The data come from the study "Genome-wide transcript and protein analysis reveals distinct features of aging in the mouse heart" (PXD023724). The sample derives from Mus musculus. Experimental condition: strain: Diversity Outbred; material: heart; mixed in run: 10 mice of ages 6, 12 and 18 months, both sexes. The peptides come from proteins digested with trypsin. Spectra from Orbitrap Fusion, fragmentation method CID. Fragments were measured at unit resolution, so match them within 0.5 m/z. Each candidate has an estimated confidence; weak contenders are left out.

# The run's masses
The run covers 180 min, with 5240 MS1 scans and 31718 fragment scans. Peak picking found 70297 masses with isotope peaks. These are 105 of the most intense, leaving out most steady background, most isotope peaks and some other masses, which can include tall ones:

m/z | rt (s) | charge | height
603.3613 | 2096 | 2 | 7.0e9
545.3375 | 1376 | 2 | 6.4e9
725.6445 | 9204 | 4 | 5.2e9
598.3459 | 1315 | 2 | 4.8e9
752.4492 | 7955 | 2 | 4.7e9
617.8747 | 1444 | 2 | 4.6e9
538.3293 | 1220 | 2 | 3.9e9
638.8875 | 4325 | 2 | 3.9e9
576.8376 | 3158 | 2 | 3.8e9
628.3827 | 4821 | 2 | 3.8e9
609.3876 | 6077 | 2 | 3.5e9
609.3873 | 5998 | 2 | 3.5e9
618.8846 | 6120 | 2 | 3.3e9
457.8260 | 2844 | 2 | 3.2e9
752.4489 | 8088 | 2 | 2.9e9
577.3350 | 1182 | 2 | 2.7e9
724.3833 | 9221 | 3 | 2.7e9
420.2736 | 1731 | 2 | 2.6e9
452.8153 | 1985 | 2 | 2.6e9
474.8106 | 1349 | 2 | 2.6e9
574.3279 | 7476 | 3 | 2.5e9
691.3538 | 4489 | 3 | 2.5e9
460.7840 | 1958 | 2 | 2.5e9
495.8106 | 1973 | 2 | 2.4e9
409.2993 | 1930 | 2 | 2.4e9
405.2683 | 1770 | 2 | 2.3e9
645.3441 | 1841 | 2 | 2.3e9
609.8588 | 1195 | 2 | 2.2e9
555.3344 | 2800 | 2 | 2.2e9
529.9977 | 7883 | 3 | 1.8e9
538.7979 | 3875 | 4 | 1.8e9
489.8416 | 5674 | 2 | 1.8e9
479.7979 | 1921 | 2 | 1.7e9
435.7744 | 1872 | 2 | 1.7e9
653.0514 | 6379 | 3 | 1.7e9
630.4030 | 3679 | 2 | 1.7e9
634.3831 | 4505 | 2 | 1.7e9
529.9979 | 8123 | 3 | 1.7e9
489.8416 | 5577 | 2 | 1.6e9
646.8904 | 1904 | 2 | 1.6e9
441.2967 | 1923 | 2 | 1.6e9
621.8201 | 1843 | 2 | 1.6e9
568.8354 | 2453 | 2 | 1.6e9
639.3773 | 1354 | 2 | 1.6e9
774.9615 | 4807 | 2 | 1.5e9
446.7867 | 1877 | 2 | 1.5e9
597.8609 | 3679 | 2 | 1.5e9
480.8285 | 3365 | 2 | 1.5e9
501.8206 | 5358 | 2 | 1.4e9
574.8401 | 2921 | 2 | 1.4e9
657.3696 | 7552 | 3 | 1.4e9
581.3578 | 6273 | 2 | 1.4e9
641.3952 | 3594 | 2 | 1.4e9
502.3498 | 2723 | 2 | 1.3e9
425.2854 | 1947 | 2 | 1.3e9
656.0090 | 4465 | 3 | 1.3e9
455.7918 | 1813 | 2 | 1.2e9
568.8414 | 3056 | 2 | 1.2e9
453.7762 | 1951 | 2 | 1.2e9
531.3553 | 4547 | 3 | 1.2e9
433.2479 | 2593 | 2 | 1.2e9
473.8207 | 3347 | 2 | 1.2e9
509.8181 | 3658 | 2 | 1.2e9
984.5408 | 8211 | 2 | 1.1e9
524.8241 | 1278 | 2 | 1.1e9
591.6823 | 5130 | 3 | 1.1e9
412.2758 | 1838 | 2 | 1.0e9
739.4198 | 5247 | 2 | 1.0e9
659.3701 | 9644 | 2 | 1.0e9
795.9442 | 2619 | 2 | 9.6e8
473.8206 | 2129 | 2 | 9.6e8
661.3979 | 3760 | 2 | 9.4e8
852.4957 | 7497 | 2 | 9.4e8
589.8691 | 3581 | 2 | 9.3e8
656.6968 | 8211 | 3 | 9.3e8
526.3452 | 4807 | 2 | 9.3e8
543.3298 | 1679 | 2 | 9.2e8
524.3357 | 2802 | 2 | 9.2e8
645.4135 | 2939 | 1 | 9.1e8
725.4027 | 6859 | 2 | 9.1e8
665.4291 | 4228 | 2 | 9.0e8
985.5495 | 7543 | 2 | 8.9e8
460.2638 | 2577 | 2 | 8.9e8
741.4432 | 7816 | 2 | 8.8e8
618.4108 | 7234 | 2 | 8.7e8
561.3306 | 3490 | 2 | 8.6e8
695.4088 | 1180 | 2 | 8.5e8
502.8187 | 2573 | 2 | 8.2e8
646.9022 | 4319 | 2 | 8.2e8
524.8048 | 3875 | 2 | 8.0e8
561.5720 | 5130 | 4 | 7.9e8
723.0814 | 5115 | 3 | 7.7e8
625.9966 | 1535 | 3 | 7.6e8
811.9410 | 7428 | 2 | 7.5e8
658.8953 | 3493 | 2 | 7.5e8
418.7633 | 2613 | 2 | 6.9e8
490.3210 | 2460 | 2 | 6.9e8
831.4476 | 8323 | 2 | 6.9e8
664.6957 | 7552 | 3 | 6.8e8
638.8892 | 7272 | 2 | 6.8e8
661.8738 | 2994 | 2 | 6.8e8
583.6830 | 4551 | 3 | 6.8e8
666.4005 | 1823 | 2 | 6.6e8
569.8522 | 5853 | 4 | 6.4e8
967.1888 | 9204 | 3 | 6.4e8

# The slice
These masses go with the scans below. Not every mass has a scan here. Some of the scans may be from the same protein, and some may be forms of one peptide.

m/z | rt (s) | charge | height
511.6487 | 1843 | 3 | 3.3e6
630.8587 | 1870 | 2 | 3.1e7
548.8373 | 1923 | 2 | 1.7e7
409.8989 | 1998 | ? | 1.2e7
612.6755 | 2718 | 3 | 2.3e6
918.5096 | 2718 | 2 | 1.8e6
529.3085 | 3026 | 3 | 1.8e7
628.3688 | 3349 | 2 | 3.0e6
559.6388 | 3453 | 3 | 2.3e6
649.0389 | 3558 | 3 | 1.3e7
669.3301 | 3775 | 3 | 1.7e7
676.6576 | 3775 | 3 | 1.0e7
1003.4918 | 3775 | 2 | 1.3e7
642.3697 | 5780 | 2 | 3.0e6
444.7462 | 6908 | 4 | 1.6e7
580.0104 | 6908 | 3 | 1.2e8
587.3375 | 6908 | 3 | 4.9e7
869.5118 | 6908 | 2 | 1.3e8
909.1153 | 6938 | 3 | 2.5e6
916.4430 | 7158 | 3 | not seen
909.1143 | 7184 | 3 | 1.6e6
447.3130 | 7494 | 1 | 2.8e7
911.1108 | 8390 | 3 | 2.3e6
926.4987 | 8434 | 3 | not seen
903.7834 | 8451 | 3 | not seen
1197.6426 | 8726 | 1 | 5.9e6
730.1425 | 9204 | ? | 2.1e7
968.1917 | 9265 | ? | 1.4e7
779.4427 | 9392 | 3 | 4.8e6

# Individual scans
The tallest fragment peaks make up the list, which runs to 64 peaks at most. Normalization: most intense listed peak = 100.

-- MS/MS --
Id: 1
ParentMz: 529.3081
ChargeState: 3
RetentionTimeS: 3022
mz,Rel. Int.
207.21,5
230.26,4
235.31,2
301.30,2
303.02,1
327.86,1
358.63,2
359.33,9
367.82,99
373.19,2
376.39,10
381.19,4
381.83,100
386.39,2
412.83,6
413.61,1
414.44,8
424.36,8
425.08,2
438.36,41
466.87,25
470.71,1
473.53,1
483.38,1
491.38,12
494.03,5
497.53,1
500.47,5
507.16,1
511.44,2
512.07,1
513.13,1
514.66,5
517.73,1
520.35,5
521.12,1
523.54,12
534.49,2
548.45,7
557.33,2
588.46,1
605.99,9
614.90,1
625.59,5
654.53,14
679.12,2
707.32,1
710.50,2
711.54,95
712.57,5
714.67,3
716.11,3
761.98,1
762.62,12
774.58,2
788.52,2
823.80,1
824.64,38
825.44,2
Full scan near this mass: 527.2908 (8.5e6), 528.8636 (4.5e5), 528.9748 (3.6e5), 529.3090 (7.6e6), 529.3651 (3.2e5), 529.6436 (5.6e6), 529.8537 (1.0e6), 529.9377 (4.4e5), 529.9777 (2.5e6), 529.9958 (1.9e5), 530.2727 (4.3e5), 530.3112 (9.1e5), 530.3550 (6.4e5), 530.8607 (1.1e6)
Peak assignments: 376.39 y1 +K(tmt) | 491.38 y2 +D | 654.53 y3 +Y | 711.54 y4 +G | 824.64 y5 +I | 412.83 y5^2 | 301.30 b1 +(tmt)-A | 414.44 b2 +L | 625.59 b4 +NP | 762.62 b5 +H | 381.83 b5^2 | 438.36 b6^2 +I | 466.87 b7^2 +G | 548.45 b8^2 +Y | 605.99 b9^2 +D | 359.33 y1-NH3 | 500.47 a3 | 523.54 parent-H2O^3 | 712.57 y4 iso1 | 825.44 y5 iso1
Suggested sequence: (tmt)-ALNPHIGYDK(tmt)
ID confidence: very strong, 99%

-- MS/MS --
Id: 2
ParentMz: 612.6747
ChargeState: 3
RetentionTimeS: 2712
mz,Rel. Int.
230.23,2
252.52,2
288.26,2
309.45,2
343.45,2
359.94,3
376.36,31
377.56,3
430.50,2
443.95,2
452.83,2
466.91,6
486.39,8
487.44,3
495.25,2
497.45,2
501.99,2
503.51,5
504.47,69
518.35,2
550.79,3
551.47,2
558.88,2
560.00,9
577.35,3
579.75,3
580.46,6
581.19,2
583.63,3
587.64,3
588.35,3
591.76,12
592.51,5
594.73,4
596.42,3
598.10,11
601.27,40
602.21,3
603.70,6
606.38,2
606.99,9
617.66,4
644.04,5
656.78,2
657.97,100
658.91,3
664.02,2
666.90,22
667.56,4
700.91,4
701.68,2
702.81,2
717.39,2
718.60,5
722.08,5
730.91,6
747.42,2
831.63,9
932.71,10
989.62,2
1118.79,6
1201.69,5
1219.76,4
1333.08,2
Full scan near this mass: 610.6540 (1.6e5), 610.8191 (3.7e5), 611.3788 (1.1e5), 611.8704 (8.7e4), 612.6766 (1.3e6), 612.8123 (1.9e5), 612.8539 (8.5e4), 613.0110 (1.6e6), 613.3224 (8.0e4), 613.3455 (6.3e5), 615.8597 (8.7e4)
Peak assignments: 376.36 y1 +K(tmt) | 504.47 y2 +Q | 617.66 y3 +L | 309.45 y3^2 | 718.60 y4 +T | 359.94 y4^2 | 596.42 y9^2 | 343.45 b1 +(tmt)-I | 831.63 b7 | 932.71 b8 +T | 466.91 b8^2 | 989.62 b9 +G | 1118.79 b10 +E | 560.00 b10^2 | 1219.76 b11 +T | 666.90 b12^2 +L | 1201.69 b11-H2O | 601.27 b11-H2O^2 | 657.97 b12-H2O^2 | 722.08 b13-H2O^2 | 606.99 parent-H2O^3
Suggested sequence: (tmt)-ISTGGGETGETLQK(tmt)
ID confidence: very strong, 99%

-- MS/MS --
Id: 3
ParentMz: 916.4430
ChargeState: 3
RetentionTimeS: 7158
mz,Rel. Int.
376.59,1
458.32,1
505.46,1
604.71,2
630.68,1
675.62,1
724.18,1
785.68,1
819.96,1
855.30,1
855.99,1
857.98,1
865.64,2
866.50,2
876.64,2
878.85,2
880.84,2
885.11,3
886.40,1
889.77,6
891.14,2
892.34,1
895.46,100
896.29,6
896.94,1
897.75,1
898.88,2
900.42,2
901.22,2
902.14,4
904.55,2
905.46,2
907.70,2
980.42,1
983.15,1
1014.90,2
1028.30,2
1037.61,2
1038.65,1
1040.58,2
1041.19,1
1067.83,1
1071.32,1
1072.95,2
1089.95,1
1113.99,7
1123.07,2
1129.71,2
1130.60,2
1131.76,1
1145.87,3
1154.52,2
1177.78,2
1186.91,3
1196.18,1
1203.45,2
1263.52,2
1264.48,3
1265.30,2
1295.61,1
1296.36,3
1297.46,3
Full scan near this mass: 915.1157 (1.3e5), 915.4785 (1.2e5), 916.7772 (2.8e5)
Peak assignments: no assignments
Suggested sequence: unassigned

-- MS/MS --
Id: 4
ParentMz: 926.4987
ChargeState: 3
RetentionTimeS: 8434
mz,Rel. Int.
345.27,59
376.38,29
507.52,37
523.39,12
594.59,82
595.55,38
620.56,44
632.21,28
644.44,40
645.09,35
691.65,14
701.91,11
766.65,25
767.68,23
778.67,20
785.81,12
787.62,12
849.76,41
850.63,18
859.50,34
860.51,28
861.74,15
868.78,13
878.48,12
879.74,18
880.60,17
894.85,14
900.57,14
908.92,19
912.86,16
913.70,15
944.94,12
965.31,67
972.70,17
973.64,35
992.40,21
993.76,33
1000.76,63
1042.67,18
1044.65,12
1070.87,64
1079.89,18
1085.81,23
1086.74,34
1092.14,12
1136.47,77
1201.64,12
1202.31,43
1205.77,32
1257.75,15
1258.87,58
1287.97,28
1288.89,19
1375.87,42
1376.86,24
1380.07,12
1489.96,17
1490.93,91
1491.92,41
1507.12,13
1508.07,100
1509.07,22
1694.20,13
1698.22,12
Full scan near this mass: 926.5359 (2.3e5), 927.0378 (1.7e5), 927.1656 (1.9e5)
Peak assignments: 376.38 y1 +K(tmt) | 507.52 y2 +M | 620.56 y3 +I | 691.65 y4 +A | 778.67 y5 +S | 849.76 y6 +A | 1287.97 y9 +PK(succ)I | 644.44 y9^2 | 701.91 y10^2 +D | 868.78 y13^2 +YGL | 1042.67 b8 | 1205.77 b9 +Y | 632.21 b10^2 +G | 1375.87 b11 +L | 1490.93 b12 +D | 908.92 b14^2 +PK(succ) | 965.31 b15^2 +I | 1000.76 b16^2 +A | 1079.89 b18^2 +SA | 1136.47 b19^2 +I | 1201.64 b20^2 +M | 1070.87 b18-H2O^2 | 850.63 y6 iso1 | 1288.89 y9 iso1 | 1376.86 b11 iso1 | 1491.92 b12 iso1
Suggested sequence: (tmt)-AAAEVNQEYGLDPK(succ)IASAIMK(tmt)
ID confidence: strong, 90%

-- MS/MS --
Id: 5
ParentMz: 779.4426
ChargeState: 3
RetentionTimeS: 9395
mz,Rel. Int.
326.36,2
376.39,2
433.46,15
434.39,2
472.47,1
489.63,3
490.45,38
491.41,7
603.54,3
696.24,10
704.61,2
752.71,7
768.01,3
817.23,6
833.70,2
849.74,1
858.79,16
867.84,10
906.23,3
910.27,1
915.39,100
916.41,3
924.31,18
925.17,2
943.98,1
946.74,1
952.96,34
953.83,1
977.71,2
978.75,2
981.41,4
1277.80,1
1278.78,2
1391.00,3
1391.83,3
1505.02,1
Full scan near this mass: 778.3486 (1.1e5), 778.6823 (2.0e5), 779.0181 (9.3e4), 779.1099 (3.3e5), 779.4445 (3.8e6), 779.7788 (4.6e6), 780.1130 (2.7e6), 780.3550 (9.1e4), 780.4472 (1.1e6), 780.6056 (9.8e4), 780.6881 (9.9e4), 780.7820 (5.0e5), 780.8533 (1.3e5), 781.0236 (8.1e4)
Peak assignments: 376.39 y1 +K(tmt) | 433.46 y2 +G | 490.45 y3 +G | 603.54 y4 +I | 704.61 y5 +T | 946.74 y7 +LE | 977.71 b7 | 489.63 b7^2 | 1277.80 b10 +N(deam)GQ | 1391.00 b11 +I | 696.24 b11^2 | 752.71 b12^2 +L | 817.23 b13^2 +E | 867.84 b14^2 +T | 924.31 b15^2 +I | 952.96 b16^2 +G | 981.41 b17^2 +G | 858.79 b14-H2O^2 | 915.39 b15-H2O^2 | 434.39 y2 iso1 | 491.41 y3 iso1 | 978.75 b7 iso1 | 1391.83 b11 iso1
Suggested sequence: (tmt)-VGLSDLYN(deam)GQILETIGGK(tmt)
ID confidence: moderate, 80%

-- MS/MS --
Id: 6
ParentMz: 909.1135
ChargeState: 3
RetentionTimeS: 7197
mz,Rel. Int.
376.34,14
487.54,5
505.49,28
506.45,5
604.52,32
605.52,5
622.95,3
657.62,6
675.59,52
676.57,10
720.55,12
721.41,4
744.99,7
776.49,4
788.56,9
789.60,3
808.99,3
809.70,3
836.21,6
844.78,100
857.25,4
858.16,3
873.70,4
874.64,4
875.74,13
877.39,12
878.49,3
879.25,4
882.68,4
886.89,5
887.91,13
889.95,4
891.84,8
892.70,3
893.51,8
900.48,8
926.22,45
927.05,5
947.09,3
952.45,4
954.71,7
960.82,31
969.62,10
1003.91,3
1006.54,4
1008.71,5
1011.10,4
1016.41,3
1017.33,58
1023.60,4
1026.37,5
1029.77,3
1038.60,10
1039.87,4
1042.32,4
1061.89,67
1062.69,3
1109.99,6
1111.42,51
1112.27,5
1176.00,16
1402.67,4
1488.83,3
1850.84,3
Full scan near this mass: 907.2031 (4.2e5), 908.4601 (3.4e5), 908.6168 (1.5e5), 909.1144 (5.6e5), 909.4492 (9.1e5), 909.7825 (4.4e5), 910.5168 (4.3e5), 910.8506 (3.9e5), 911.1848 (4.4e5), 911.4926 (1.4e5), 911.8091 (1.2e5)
Peak assignments: 376.34 y1 +K(tmt) | 505.49 y2 +E | 604.52 y3 +V | 675.59 y4 +A | 788.56 y5 +I | 875.74 y6 +S | 1038.60 y7 +Y | 886.89 y13^2 | 1003.91 y15^2 +SM(ox) | 720.55 b4 | 954.71 b6 +SM(ox) | 1488.83 b10 | 744.99 b10^2 | 808.99 b11^2 +Q | 844.78 b12^2 +A | 1850.84 b13 +Y | 926.22 b13^2 | 969.62 b14^2 +S | 1026.37 b15^2 +I | 1061.89 b16^2 +A | 1111.42 b17^2 +V | 1176.00 b18^2 +E | 487.54 y2-H2O | 657.62 y4-H2O | 877.39 y13-H2O^2 | 1017.33 b15-H2O^2 | 506.45 y2 iso1 | 605.52 y3 iso1 | 676.57 y4 iso1 | 721.41 b4 iso1
Suggested sequence: (tmt)-LDYVSM(ox)MC(cam)NEQAYSIAVEK(tmt)
ID confidence: moderate, 80%
Runners-up: (tmt)-LDYVSMM(ox)C(cam)NEQAYSIAVEK(tmt) - very weak, 15%

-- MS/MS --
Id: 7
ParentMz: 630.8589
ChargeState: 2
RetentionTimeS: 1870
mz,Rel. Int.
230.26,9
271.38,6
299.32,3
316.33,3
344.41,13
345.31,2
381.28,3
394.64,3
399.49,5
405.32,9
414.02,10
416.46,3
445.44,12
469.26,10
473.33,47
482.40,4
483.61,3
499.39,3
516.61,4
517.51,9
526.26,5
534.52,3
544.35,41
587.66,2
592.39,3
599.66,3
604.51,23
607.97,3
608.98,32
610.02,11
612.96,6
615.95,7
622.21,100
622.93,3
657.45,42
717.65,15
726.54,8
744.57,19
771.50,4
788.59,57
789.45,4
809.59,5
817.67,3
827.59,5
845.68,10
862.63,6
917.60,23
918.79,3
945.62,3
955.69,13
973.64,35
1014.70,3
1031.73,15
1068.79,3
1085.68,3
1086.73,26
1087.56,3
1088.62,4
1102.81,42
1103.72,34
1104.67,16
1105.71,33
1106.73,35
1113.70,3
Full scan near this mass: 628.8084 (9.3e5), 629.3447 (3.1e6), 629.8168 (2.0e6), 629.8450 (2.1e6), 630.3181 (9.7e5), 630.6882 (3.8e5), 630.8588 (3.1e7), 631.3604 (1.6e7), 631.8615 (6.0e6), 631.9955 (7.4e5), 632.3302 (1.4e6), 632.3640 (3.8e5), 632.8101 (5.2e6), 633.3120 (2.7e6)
Peak assignments: 416.46 y3 +QLR | 517.51 y4 +T | 604.51 y5 +S | 717.65 y6 +L | 788.59 y7 +A | 917.60 y8 +E | 344.41 b1 +(tmt)-N | 473.33 b2 +E | 544.35 b3 +A | 657.45 b4 +L | 744.57 b5 +S | 845.68 b6 +T | 973.64 b7 +Q | 1086.73 b8 +L | 271.38 y2-NH3 | 499.39 y4-H2O | 771.50 y7-NH3 | 726.54 b5-H2O | 827.59 b6-H2O | 955.69 b7-H2O | 1068.79 b8-H2O | 316.33 a1 | 445.44 a2 | 817.67 a6 | 945.62 a7 | 622.21 parent-H2O^2 | 789.45 y7 iso1 | 918.79 y8 iso1 | 1087.56 b8 iso1
Suggested sequence: (tmt)-NEALSTQLR
ID confidence: very strong, 99%

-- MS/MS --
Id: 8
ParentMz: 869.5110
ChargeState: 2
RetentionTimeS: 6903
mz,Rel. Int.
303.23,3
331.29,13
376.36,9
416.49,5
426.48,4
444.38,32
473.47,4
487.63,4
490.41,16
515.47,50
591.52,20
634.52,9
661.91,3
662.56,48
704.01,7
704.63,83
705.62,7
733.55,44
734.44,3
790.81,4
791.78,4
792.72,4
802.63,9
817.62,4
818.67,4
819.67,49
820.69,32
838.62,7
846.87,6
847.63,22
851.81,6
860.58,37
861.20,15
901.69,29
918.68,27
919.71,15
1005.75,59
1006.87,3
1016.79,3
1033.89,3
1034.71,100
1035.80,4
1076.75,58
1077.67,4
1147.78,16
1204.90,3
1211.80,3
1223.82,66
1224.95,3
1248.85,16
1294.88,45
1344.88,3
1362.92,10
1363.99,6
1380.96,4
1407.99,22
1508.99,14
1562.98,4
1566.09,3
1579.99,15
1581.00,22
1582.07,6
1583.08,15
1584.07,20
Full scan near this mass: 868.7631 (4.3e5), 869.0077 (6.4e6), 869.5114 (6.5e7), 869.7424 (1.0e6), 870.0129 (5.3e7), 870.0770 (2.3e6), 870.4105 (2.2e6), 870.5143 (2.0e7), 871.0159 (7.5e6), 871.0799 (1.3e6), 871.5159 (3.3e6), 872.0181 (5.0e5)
Peak assignments: 376.36 y1 +K(tmt) | 490.41 y2 +N | 591.52 y3 +T | 704.63 y4 +L | 819.67 y5 +D | 918.68 y6 +V | 1005.75 y7 +S | 1076.75 y8 +A | 1223.82 y9 +F | 1294.88 y10 +A | 1407.99 y11 +L | 331.29 b1 +(tmt)-T | 444.38 b2 +L | 515.47 b3 +A | 662.56 b4 +F | 733.55 b5 +A | 919.71 b7 +SV | 1034.71 b8 +D | 1147.78 b9 +L | 1248.85 b10 +T | 1362.92 b11 +N | 473.47 y2-NH3 | 426.48 b2-H2O | 1016.79 b8-H2O | 1344.88 b11-H2O | 303.23 a1 | 416.49 a2 | 487.63 a3 | 634.52 a4 | 802.63 b6-H2O or y5-NH3 | 901.69 b7-H2O or y6-NH3 | 860.58 parent-H2O^2 | 734.44 b5 iso1 | 1006.87 y7 iso1 | 1035.80 b8 iso1 | 1077.67 y8 iso1 | 1224.95 y9 iso1 | 1363.99 b11 iso1
Suggested sequence: (tmt)-TLAFASVDLTNK(tmt)
ID confidence: very strong, 99%

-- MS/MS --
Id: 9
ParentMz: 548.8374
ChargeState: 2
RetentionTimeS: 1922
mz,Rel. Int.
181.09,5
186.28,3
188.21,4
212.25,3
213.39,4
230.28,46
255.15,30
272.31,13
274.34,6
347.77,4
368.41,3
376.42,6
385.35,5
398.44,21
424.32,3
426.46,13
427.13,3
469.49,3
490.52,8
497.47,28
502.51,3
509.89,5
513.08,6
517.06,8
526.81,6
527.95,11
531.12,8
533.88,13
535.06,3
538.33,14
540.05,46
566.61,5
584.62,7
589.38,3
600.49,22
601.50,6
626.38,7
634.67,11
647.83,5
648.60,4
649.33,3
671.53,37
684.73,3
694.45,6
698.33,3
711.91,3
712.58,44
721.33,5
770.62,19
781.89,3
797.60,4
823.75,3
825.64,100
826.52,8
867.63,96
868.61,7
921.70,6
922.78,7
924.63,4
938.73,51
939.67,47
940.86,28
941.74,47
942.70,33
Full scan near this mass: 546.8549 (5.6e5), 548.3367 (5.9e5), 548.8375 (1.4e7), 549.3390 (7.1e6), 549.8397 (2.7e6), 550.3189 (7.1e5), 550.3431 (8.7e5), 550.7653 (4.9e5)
Peak assignments: 272.31 y2 +PR | 385.35 y3 +L | 600.49 y5 +SQ | 671.53 y6 +A | 770.62 y7 +V | 426.46 b2 +(tmt)-PV | 497.47 b3 +A | 584.62 b4 +S | 712.58 b5 +Q | 825.64 b6 +L | 922.78 b7 +P | 368.41 y3-NH3 | 694.45 b5-H2O | 398.44 a2 | 469.49 a3 | 797.60 a6 | 540.05 parent-H2O^2 | 601.50 y5 iso1 | 826.52 b6 iso1
Suggested sequence: (tmt)-PVASQLPR
ID confidence: very strong, 99%

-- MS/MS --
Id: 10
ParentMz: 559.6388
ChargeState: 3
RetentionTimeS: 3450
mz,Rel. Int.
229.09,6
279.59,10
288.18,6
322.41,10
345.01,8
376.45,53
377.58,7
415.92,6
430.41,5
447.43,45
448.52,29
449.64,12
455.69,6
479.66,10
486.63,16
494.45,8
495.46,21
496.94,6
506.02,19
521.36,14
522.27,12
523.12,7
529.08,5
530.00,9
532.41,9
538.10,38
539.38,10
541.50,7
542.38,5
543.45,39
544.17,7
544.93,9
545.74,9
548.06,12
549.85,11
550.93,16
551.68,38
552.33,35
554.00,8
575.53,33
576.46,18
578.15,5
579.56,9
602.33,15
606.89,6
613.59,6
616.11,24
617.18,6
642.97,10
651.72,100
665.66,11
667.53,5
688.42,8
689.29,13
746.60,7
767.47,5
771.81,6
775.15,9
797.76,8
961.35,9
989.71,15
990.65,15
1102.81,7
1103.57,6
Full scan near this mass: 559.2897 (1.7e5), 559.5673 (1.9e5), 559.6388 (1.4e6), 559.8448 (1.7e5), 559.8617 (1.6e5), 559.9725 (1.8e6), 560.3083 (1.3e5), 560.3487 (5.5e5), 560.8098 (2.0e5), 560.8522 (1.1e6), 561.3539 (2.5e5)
Peak assignments: 376.45 y1 +K(tmt) | 447.43 y2 +A | 575.53 y3 +Q | 688.42 y4 +L | 345.01 y4^2 | 538.10 y8^2 | 602.33 b3 +(tmt)-N(deam)WA | 689.29 b4 +S | 746.60 b5 +G | 989.71 b7 +QD | 1102.81 b8 +L | 551.68 b8^2 | 616.11 b9^2 +Q | 651.72 b10^2 +A | 430.41 y2-NH3 | 606.89 b9-H2O^2 | 554.00 parent-H2O^3 | 377.58 y1 iso1
Suggested sequence: (tmt)-N(deam)WASGQDLQAK(tmt)
ID confidence: strong, 95%

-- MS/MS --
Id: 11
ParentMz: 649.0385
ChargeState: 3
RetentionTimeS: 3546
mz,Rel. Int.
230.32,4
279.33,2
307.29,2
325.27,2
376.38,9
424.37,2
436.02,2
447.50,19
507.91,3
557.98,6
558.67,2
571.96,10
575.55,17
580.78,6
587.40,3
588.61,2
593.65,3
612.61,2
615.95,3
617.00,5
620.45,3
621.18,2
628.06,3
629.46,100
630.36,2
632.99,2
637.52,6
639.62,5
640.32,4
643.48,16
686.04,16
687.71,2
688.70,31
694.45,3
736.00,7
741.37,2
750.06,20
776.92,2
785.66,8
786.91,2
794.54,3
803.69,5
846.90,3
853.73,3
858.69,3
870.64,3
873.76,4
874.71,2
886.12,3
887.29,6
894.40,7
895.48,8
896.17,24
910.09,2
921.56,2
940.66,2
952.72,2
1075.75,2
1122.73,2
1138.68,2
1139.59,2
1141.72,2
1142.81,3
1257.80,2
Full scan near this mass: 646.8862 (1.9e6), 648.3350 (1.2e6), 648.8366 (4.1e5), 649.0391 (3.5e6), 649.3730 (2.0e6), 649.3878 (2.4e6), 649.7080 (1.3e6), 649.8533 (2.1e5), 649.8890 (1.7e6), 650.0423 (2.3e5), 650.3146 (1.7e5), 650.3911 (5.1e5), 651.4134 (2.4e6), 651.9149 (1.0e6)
Against scan 10, the neutral mass is about 268.20 Da heavier. The peaks in common include that scan's y1, y2, y3 and y4. Shifted by that mass, divided by the ion's charge: scan 10's b3 to 870.64 (b5 here), b7 to 1257.80 (b9 here), b8^2 to 686.04 (b10^2 here), b9^2 to 750.06 (b11^2 here).
Peak assignments: 376.38 y1 +K(tmt) | 447.50 y2 +A | 575.55 y3 +Q | 688.70 y4 +L | 803.69 y5 +D | 1075.75 y8 +SGQ | 870.64 b5 | 507.91 b7^2 +SG | 1142.81 b8 +Q | 571.96 b8^2 | 1257.80 b9 +D | 629.46 b9^2 | 686.04 b10^2 +L | 750.06 b11^2 +Q | 853.73 b5-NH3 | 620.45 b9-H2O^2 | 785.66 b12^2 or y5-H2O | 643.48 parent-H2O^3
Suggested sequence: (tmt)-LRNWASGQDLQAK(tmt)
ID confidence: very strong, 99%

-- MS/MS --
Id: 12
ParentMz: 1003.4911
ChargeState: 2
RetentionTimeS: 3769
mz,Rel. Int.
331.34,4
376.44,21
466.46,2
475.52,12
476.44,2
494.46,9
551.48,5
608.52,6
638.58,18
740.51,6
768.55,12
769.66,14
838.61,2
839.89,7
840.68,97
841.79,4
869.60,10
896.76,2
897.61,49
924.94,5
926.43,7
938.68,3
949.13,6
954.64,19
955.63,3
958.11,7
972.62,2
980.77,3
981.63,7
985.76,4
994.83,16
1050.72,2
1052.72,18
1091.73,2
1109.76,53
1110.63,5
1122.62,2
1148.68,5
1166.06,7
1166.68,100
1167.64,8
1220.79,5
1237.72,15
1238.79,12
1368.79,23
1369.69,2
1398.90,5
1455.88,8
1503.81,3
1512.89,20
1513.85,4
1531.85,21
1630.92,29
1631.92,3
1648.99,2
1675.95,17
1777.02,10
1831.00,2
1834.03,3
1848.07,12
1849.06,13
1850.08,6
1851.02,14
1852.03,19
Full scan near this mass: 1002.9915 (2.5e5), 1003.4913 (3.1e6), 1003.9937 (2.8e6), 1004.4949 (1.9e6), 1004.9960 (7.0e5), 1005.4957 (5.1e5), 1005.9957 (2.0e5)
Peak assignments: 376.44 y1 +K(tmt) | 475.52 y2 +V | 638.58 y3 +Y | 769.66 y4 +M | 840.68 y5 +A | 1052.72 y7 +PD | 1109.76 y8 +G | 1238.79 y9 +E | 1398.90 y10 +C(cam) | 1455.88 y11 +G | 1512.89 y12 +G | 1675.95 y13 +Y | 838.61 y13^2 | 331.34 b1 +(tmt)-T | 494.46 b2 +Y | 551.48 b3 +G | 608.52 b4 +G | 768.55 b5 +C(cam) | 897.61 b6 +E | 954.64 b7 +G | 1166.68 b9 +PD | 1237.72 b10 +A | 1368.79 b11 +M | 1531.85 b12 +Y | 1630.92 b13 +V | 938.68 y6-NH3 | 1091.73 y8-H2O | 1220.79 y9-H2O | 1148.68 b9-H2O | 466.46 a2 | 740.51 a5 | 869.60 a6 | 1503.81 a12 | 994.83 parent-H2O^2 | 841.79 y5 iso1 | 1110.63 y8 iso1 | 1167.64 b9 iso1 | 1369.69 b11 iso1 | 1631.92 b13 iso1
Suggested sequence: (tmt)-TYGGC(cam)EGPDAMYVK(tmt)
ID confidence: very strong, 99%

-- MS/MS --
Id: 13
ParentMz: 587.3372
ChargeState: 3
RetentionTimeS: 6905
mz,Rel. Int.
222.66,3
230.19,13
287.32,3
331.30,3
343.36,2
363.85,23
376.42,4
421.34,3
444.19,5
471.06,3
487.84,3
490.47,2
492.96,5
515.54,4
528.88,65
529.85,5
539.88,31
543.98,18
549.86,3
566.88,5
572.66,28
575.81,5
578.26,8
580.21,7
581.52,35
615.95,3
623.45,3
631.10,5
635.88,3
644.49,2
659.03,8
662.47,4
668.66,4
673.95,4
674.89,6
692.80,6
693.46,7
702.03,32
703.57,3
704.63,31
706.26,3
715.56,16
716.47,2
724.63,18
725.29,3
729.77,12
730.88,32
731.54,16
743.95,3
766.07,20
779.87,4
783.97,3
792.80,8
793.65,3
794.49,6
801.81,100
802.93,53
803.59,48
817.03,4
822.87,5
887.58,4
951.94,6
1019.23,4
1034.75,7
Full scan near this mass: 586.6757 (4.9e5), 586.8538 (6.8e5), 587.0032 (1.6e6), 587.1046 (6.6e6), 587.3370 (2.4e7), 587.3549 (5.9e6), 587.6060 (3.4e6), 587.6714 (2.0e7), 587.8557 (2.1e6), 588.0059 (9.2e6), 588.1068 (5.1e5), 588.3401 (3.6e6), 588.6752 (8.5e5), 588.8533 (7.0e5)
Compared with scan 8, the neutral mass is about 21.98 Da heavier. Shared peaks include that scan's b1, b2, b3, b4, y1 and y4.
Peak assignments: 376.42 y1 +K(tmt) | 704.63 y4 +LTN | 549.86 y8^2 | 623.45 y9^2 +F | 659.03 y10^2 +A | 715.56 y11^2 +L | 331.30 b1 +(tmt)-T | 444.19 b2 +L | 515.54 b3 +A | 662.47 b4 +F | 528.88 b8^2 | 635.88 b10^2 +LT | 644.49 b4-H2O | 581.52 parent-H2O^3
Suggested sequence: (tmt)-TLAFASVDLTNK(tmt) and a sodium ion in place of a proton (+21.982 Da), position not fixed by the fragments
ID confidence: strong, 90%

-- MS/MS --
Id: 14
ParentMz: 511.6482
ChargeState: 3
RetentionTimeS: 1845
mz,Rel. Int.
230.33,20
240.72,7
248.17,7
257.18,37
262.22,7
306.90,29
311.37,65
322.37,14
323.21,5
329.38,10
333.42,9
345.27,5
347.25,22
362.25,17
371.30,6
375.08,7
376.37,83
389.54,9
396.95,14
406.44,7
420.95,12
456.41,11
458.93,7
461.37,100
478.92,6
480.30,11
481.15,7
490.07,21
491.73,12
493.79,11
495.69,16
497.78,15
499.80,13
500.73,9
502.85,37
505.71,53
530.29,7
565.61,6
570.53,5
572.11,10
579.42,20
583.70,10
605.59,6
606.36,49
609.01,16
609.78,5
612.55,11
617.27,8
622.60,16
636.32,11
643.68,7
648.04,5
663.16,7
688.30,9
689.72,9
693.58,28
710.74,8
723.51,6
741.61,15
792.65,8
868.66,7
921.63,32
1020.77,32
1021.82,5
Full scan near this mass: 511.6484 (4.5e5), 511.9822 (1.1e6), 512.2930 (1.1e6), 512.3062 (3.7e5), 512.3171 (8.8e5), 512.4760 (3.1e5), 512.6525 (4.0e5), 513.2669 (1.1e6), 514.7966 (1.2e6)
Peak assignments: 376.37 y1 +K(tmt) | 612.55 y3 +VH | 306.90 y3^2 | 741.61 y4 +E | 371.30 y4^2 | 420.95 y5^2 +V | 456.41 y6^2 +A | 240.72 b2^2 +(tmt)-HI | 622.60 b4 +AA | 693.58 b5 +A | 347.25 b5^2 | 792.65 b6 +V | 396.95 b6^2 | 921.63 b7 +E | 461.37 b7^2 | 1020.77 b8 +V | 579.42 b9^2 +H | 723.51 y4-H2O | 570.53 b9-H2O^2 | 505.71 parent-H2O^3 | 1021.82 b8 iso1
Suggested sequence: (tmt)-HIAAAVEVHK(tmt)
ID confidence: very strong, 99%

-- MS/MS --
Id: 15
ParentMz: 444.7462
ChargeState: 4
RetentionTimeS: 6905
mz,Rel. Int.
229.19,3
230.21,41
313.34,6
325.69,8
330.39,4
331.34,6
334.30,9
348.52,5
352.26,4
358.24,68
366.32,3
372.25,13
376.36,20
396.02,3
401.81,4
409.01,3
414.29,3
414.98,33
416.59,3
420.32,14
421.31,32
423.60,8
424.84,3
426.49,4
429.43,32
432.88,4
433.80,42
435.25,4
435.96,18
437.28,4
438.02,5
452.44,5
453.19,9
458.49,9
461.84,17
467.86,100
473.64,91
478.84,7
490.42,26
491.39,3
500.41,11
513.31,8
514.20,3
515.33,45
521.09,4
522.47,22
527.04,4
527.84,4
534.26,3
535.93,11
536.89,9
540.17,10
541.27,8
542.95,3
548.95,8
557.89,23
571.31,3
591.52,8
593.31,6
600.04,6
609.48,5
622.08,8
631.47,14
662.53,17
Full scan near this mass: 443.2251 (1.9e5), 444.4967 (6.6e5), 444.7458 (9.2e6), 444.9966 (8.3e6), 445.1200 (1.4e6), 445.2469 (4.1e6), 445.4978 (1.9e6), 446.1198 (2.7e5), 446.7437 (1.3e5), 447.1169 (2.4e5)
Relative to scan 8, the neutral mass is about 37.95 Da heavier. Recurring here: that scan's b1, b3, b4, y1, y2 and y3.
Peak assignments: 376.36 y1 +K(tmt) | 490.42 y2 +N | 591.52 y3 +T | 429.43 y5^2 +D(ca)L | 522.47 y7^2 +SV | 557.89 y8^2 +A | 631.47 y9^2 +F | 331.34 b1 +(tmt)-T | 515.33 b3 +LA | 662.53 b4 +F | 358.24 y1-H2O | 491.39 y2 iso1
Suggested sequence: (tmt)-TLAFASVDLTNK(tmt) with a calcium ion in place of two protons (+37.947 Da); the site is not settled
ID confidence: strong, 90%

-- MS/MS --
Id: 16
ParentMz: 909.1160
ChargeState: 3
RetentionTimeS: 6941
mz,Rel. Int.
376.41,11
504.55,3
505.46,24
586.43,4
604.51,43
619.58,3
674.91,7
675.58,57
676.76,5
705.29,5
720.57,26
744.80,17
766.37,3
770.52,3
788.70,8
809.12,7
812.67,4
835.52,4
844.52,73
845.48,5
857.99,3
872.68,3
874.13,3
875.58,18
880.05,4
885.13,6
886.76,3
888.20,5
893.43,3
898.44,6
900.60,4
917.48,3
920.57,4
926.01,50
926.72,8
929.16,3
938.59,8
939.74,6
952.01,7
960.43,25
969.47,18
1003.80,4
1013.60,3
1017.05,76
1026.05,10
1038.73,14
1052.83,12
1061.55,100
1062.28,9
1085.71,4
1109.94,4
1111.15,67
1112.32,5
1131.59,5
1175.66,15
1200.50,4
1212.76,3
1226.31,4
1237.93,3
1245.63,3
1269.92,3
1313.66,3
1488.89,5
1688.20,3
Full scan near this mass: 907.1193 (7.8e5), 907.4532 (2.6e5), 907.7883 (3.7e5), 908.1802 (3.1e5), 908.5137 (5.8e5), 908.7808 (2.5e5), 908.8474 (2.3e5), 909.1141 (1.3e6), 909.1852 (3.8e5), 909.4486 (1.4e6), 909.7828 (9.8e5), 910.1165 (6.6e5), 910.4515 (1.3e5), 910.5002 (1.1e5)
Peak assignments: 376.41 y1 +K(tmt) | 505.46 y2 +E | 604.51 y3 +V | 675.58 y4 +A | 788.70 y5 +I | 875.58 y6 +S | 1038.73 y7 +Y | 1237.93 y9 +QA | 619.58 y9^2 | 1003.80 y15^2 | 720.57 b4 | 938.59 b6 +SM | 1085.71 b7 +M(ox) | 1245.63 b8 +C(cam) | 1488.89 b10 +NE | 744.80 b10^2 | 809.12 b11^2 +Q | 844.52 b12^2 +A | 926.01 b13^2 +Y | 969.47 b14^2 +S | 1026.05 b15^2 +I | 1061.55 b16^2 +A | 1111.15 b17^2 +V | 1175.66 b18^2 +E | 586.43 y3-H2O | 920.57 b6-H2O | 835.52 b12-H2O^2 | 1017.05 b15-H2O^2 | 960.43 y14^2 or b14-H2O^2 | 1052.83 b16-H2O^2 or y16^2 | 676.76 y4 iso1 | 939.74 b6 iso1
Suggested sequence: (tmt)-LDYVSMM(ox)C(cam)NEQAYSIAVEK(tmt)
ID confidence: strong, 85%
Runners-up: (tmt)-LDYVSM(ox)MC(cam)NEQAYSIAVEK(tmt) - very weak, 15%

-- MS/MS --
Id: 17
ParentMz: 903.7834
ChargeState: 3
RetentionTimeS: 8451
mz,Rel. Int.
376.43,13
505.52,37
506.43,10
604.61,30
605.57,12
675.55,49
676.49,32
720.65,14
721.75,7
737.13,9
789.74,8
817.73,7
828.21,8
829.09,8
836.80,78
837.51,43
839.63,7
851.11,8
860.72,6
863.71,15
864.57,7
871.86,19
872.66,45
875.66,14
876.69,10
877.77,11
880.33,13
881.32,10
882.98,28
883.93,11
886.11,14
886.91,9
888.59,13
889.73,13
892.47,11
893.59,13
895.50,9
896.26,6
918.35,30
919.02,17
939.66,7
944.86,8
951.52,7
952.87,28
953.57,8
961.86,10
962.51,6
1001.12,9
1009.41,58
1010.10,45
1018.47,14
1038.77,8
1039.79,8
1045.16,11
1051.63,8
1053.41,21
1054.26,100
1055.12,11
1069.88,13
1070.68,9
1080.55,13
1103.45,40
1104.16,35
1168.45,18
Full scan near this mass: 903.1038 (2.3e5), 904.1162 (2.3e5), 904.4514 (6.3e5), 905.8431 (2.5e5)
Compared with scan 16, this peptide measures about 16.00 Da lighter. Shared peaks include that scan's b4, y1, y2, y3, y4, y6 and y7. Shifted by that mass, divided by the ion's charge: that scan's b10^2 to 737.13, b12^2 to 836.80, b13^2 to 918.35, b14^2 to 961.86, b17^2 to 1103.45.
Peak assignments: 376.43 y1 +K(tmt) | 505.52 y2 +E | 604.61 y3 +V | 675.55 y4 +A | 875.66 y6 +SI | 1038.77 y7 +Y | 720.65 b4 | 737.13 b10^2 | 836.80 b12^2 +QA | 918.35 b13^2 +Y | 961.86 b14^2 +S | 1103.45 b17^2 +IAV | 877.77 y13-H2O^2 | 1051.63 b7-H2O | 506.43 y2 iso1 | 605.57 y3 iso1 | 721.75 b4 iso1
Suggested sequence: (tmt)-LDYVSMMC(cam)NEQAYSIAVEK(tmt)
ID confidence: strong, 90%

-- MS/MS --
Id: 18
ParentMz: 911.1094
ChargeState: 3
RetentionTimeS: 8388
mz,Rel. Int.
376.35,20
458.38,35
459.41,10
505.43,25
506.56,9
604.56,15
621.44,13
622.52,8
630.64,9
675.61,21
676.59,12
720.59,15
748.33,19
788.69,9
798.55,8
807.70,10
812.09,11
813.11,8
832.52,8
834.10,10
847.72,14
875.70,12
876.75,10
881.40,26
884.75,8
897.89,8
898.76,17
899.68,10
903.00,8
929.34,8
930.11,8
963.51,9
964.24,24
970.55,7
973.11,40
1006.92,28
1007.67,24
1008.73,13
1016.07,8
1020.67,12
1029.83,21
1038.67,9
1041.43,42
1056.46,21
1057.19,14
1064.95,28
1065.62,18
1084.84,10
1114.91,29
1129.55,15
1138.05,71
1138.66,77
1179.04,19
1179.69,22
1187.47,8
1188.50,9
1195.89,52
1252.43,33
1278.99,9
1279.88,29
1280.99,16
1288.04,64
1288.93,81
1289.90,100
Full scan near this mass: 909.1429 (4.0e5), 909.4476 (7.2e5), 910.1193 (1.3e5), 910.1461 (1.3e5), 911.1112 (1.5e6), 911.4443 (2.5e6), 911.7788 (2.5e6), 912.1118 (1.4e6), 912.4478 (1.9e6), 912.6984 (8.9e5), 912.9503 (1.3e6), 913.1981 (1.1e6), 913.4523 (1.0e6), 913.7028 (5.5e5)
Peak assignments: 376.35 y1 +K(tmt) | 505.43 y2 +E | 604.56 y3 +V | 675.61 y4 +A | 788.69 y5 +I | 875.70 y6 +S | 1038.67 y7 +Y | 897.89 y13^2 | 1006.92 y15^2 +SM | 1056.46 y16^2 +V | 458.38 b2 +(tmt)-LD | 621.44 b3 +Y | 720.59 b4 +V | 807.70 b5 +S | 812.09 b11^2 | 847.72 b12^2 +A | 929.34 b13^2 +Y | 1064.95 b16^2 +SIA | 459.41 b2 iso1 | 506.56 y2 iso1 | 676.59 y4 iso1
Suggested sequence: (tmt)-LDYVSMMC(cam)NEQAYSIAVEK(tmt) with a sodium ion in place of a proton (+21.982 Da) (unlocalised)
ID confidence: weak, 40%

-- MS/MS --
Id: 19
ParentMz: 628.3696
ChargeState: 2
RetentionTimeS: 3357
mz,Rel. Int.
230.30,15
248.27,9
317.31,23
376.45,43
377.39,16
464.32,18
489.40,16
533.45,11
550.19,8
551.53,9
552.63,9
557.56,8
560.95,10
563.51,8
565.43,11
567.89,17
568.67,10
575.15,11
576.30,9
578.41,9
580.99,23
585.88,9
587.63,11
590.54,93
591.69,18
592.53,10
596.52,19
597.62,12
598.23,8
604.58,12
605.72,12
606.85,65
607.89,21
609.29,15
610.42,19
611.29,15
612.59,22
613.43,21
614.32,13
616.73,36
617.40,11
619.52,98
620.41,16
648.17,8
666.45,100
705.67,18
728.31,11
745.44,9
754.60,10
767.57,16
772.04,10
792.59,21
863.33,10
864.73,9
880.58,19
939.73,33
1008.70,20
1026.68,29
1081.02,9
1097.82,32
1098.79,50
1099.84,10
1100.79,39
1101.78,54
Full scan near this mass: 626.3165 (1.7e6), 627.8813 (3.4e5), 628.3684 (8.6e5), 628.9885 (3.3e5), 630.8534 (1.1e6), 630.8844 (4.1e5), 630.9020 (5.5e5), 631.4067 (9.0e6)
Peak assignments: 376.45 y1 +K(tmt) | 489.40 y2 +L | 590.54 y3 +T | 705.67 y4 +D | 792.59 y5 +S | 939.73 y6 +F | 317.31 b1 +(tmt)-S | 464.32 b2 +F | 551.53 b3 +S | 666.45 b4 +D | 767.57 b5 +T | 880.58 b6 +L | 533.45 b3-H2O | 619.52 parent-H2O^2 | 377.39 y1 iso1 | 591.69 y3 iso1
Suggested sequence: (tmt)-SFSDTLK(tmt)
ID confidence: strong, 90%

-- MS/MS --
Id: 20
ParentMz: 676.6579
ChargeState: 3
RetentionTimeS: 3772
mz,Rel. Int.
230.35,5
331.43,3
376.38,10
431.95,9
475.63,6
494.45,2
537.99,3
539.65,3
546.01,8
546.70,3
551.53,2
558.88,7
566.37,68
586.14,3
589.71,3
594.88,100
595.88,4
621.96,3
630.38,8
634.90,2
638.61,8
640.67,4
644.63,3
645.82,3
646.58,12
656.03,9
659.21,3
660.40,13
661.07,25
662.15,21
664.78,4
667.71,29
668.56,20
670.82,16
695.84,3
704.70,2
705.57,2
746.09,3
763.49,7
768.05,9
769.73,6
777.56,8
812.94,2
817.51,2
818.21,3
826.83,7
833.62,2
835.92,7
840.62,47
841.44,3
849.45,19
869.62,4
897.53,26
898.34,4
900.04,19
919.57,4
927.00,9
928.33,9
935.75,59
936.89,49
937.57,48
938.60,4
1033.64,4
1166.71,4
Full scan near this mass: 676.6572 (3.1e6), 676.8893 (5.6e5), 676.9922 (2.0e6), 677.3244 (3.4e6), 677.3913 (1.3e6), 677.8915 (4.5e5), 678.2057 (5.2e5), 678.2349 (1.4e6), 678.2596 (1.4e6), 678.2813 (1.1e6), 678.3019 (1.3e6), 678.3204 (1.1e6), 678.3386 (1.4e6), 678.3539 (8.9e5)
Peak assignments: no assignments
Suggested sequence: unknown

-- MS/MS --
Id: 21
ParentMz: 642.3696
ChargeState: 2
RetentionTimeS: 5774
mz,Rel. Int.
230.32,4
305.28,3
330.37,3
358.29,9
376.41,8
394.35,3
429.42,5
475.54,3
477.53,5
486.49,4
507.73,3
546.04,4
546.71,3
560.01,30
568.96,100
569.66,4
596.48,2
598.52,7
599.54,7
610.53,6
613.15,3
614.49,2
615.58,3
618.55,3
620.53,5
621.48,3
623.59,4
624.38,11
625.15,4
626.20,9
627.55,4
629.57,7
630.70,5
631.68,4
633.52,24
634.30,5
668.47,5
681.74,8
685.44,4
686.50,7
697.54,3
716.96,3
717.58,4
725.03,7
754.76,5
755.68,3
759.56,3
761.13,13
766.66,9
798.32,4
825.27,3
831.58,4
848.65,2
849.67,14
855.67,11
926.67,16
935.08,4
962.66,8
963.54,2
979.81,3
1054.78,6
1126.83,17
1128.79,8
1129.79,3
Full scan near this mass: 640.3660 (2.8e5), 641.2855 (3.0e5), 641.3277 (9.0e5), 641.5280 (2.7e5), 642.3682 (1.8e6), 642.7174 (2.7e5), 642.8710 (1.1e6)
Peak assignments: 598.52 y4 | 685.44 y5 +S | 855.67 y7 +GL | 926.67 y8 +A | 358.29 b1 +(tmt)-Q | 429.42 b2 +A | 486.49 b3 +G | 599.54 b4 +L | 686.50 b5 +S | 849.67 b6 +Y | 962.66 b7 +I | 560.01 b8^2 +R | 305.28 y2-NH3 | 831.58 b6-H2O | 330.37 a1 | 633.52 parent-H2O^2 | 963.54 b7 iso1
Suggested sequence: (tmt)-QAGLSYIRF
ID confidence: very strong, 99%

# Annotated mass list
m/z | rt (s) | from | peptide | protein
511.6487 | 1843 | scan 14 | (tmt)-HIAAAVEVHK(tmt) | Fh
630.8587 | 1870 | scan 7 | (tmt)-NEALSTQLR | Qars1
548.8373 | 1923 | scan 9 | (tmt)-PVASQLPR | Phb1
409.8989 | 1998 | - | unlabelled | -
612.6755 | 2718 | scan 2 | (tmt)-ISTGGGETGETLQK(tmt) | Postn
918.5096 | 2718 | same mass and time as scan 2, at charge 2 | (tmt)-ISTGGGETGETLQK(tmt) | Postn
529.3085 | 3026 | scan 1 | (tmt)-ALNPHIGYDK(tmt) | Fh
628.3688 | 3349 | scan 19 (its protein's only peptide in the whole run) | (tmt)-SFSDTLK(tmt) | Pdcd10 (rests on one peptide)
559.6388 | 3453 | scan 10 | (tmt)-N(deam)WASGQDLQAK(tmt) | Ndufa7
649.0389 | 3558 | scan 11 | (tmt)-LRNWASGQDLQAK(tmt) | Ndufa7
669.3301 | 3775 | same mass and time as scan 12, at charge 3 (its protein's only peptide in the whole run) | (tmt)-TYGGC(cam)EGPDAMYVK(tmt) | Eloc (rests on one peptide)
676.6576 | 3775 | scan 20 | unlabelled | -
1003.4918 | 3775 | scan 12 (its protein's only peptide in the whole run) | (tmt)-TYGGC(cam)EGPDAMYVK(tmt) | Eloc (rests on one peptide)
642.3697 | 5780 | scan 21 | (tmt)-QAGLSYIRF | Atp5f1e
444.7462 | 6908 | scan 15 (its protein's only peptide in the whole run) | (tmt)-TLAFASVDLTNK(tmt) with a calcium ion in place of two protons (+37.947 Da) (unlocalised) | Acot13 (rests on one peptide)
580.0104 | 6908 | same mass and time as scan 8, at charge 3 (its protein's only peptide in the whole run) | (tmt)-TLAFASVDLTNK(tmt) | Acot13 (rests on one peptide)
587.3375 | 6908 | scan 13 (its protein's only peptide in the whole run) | (tmt)-TLAFASVDLTNK(tmt) plus a sodium ion in place of a proton (+21.982 Da), site not determined | Acot13 (rests on one peptide)
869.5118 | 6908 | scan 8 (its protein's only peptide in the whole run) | (tmt)-TLAFASVDLTNK(tmt) | Acot13 (rests on one peptide)
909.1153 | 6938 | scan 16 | (tmt)-LDYVSMM(ox)C(cam)NEQAYSIAVEK(tmt) (site uncertain) | Ndufs2
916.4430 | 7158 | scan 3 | unlabelled | -
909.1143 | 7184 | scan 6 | (tmt)-LDYVSM(ox)MC(cam)NEQAYSIAVEK(tmt) (site uncertain) | Ndufs2
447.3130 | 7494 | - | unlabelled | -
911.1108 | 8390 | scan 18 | (tmt)-LDYVSMMC(cam)NEQAYSIAVEK(tmt) plus a sodium ion in place of a proton (+21.982 Da), site not determined (only a guess) | Ndufs2, if the peptide is right
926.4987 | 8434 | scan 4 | (tmt)-AAAEVNQEYGLDPK(succ)IASAIMK(tmt) | Fh
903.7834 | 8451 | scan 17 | (tmt)-LDYVSMMC(cam)NEQAYSIAVEK(tmt) | Ndufs2
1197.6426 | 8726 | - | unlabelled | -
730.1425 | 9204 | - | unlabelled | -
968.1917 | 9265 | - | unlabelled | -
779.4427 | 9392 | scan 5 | (tmt)-VGLSDLYN(deam)GQILETIGGK(tmt) (uncertain) | Postn, if the peptide is right

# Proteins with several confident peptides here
- Scans 1, 4 and 14: 3 peptides of Fumarate hydratase, mitochondrial (Fh, P97807). These scans cover residues 99-119, 193-202 and 455-464 of its 507 residues.
- Scans 10 and 11: 2 peptides of NADH dehydrogenase [ubiquinone] 1 alpha subcomplex subunit 7 (Ndufa7, Q9Z1P6). These scans cover residues 11-23 of its 113 residues.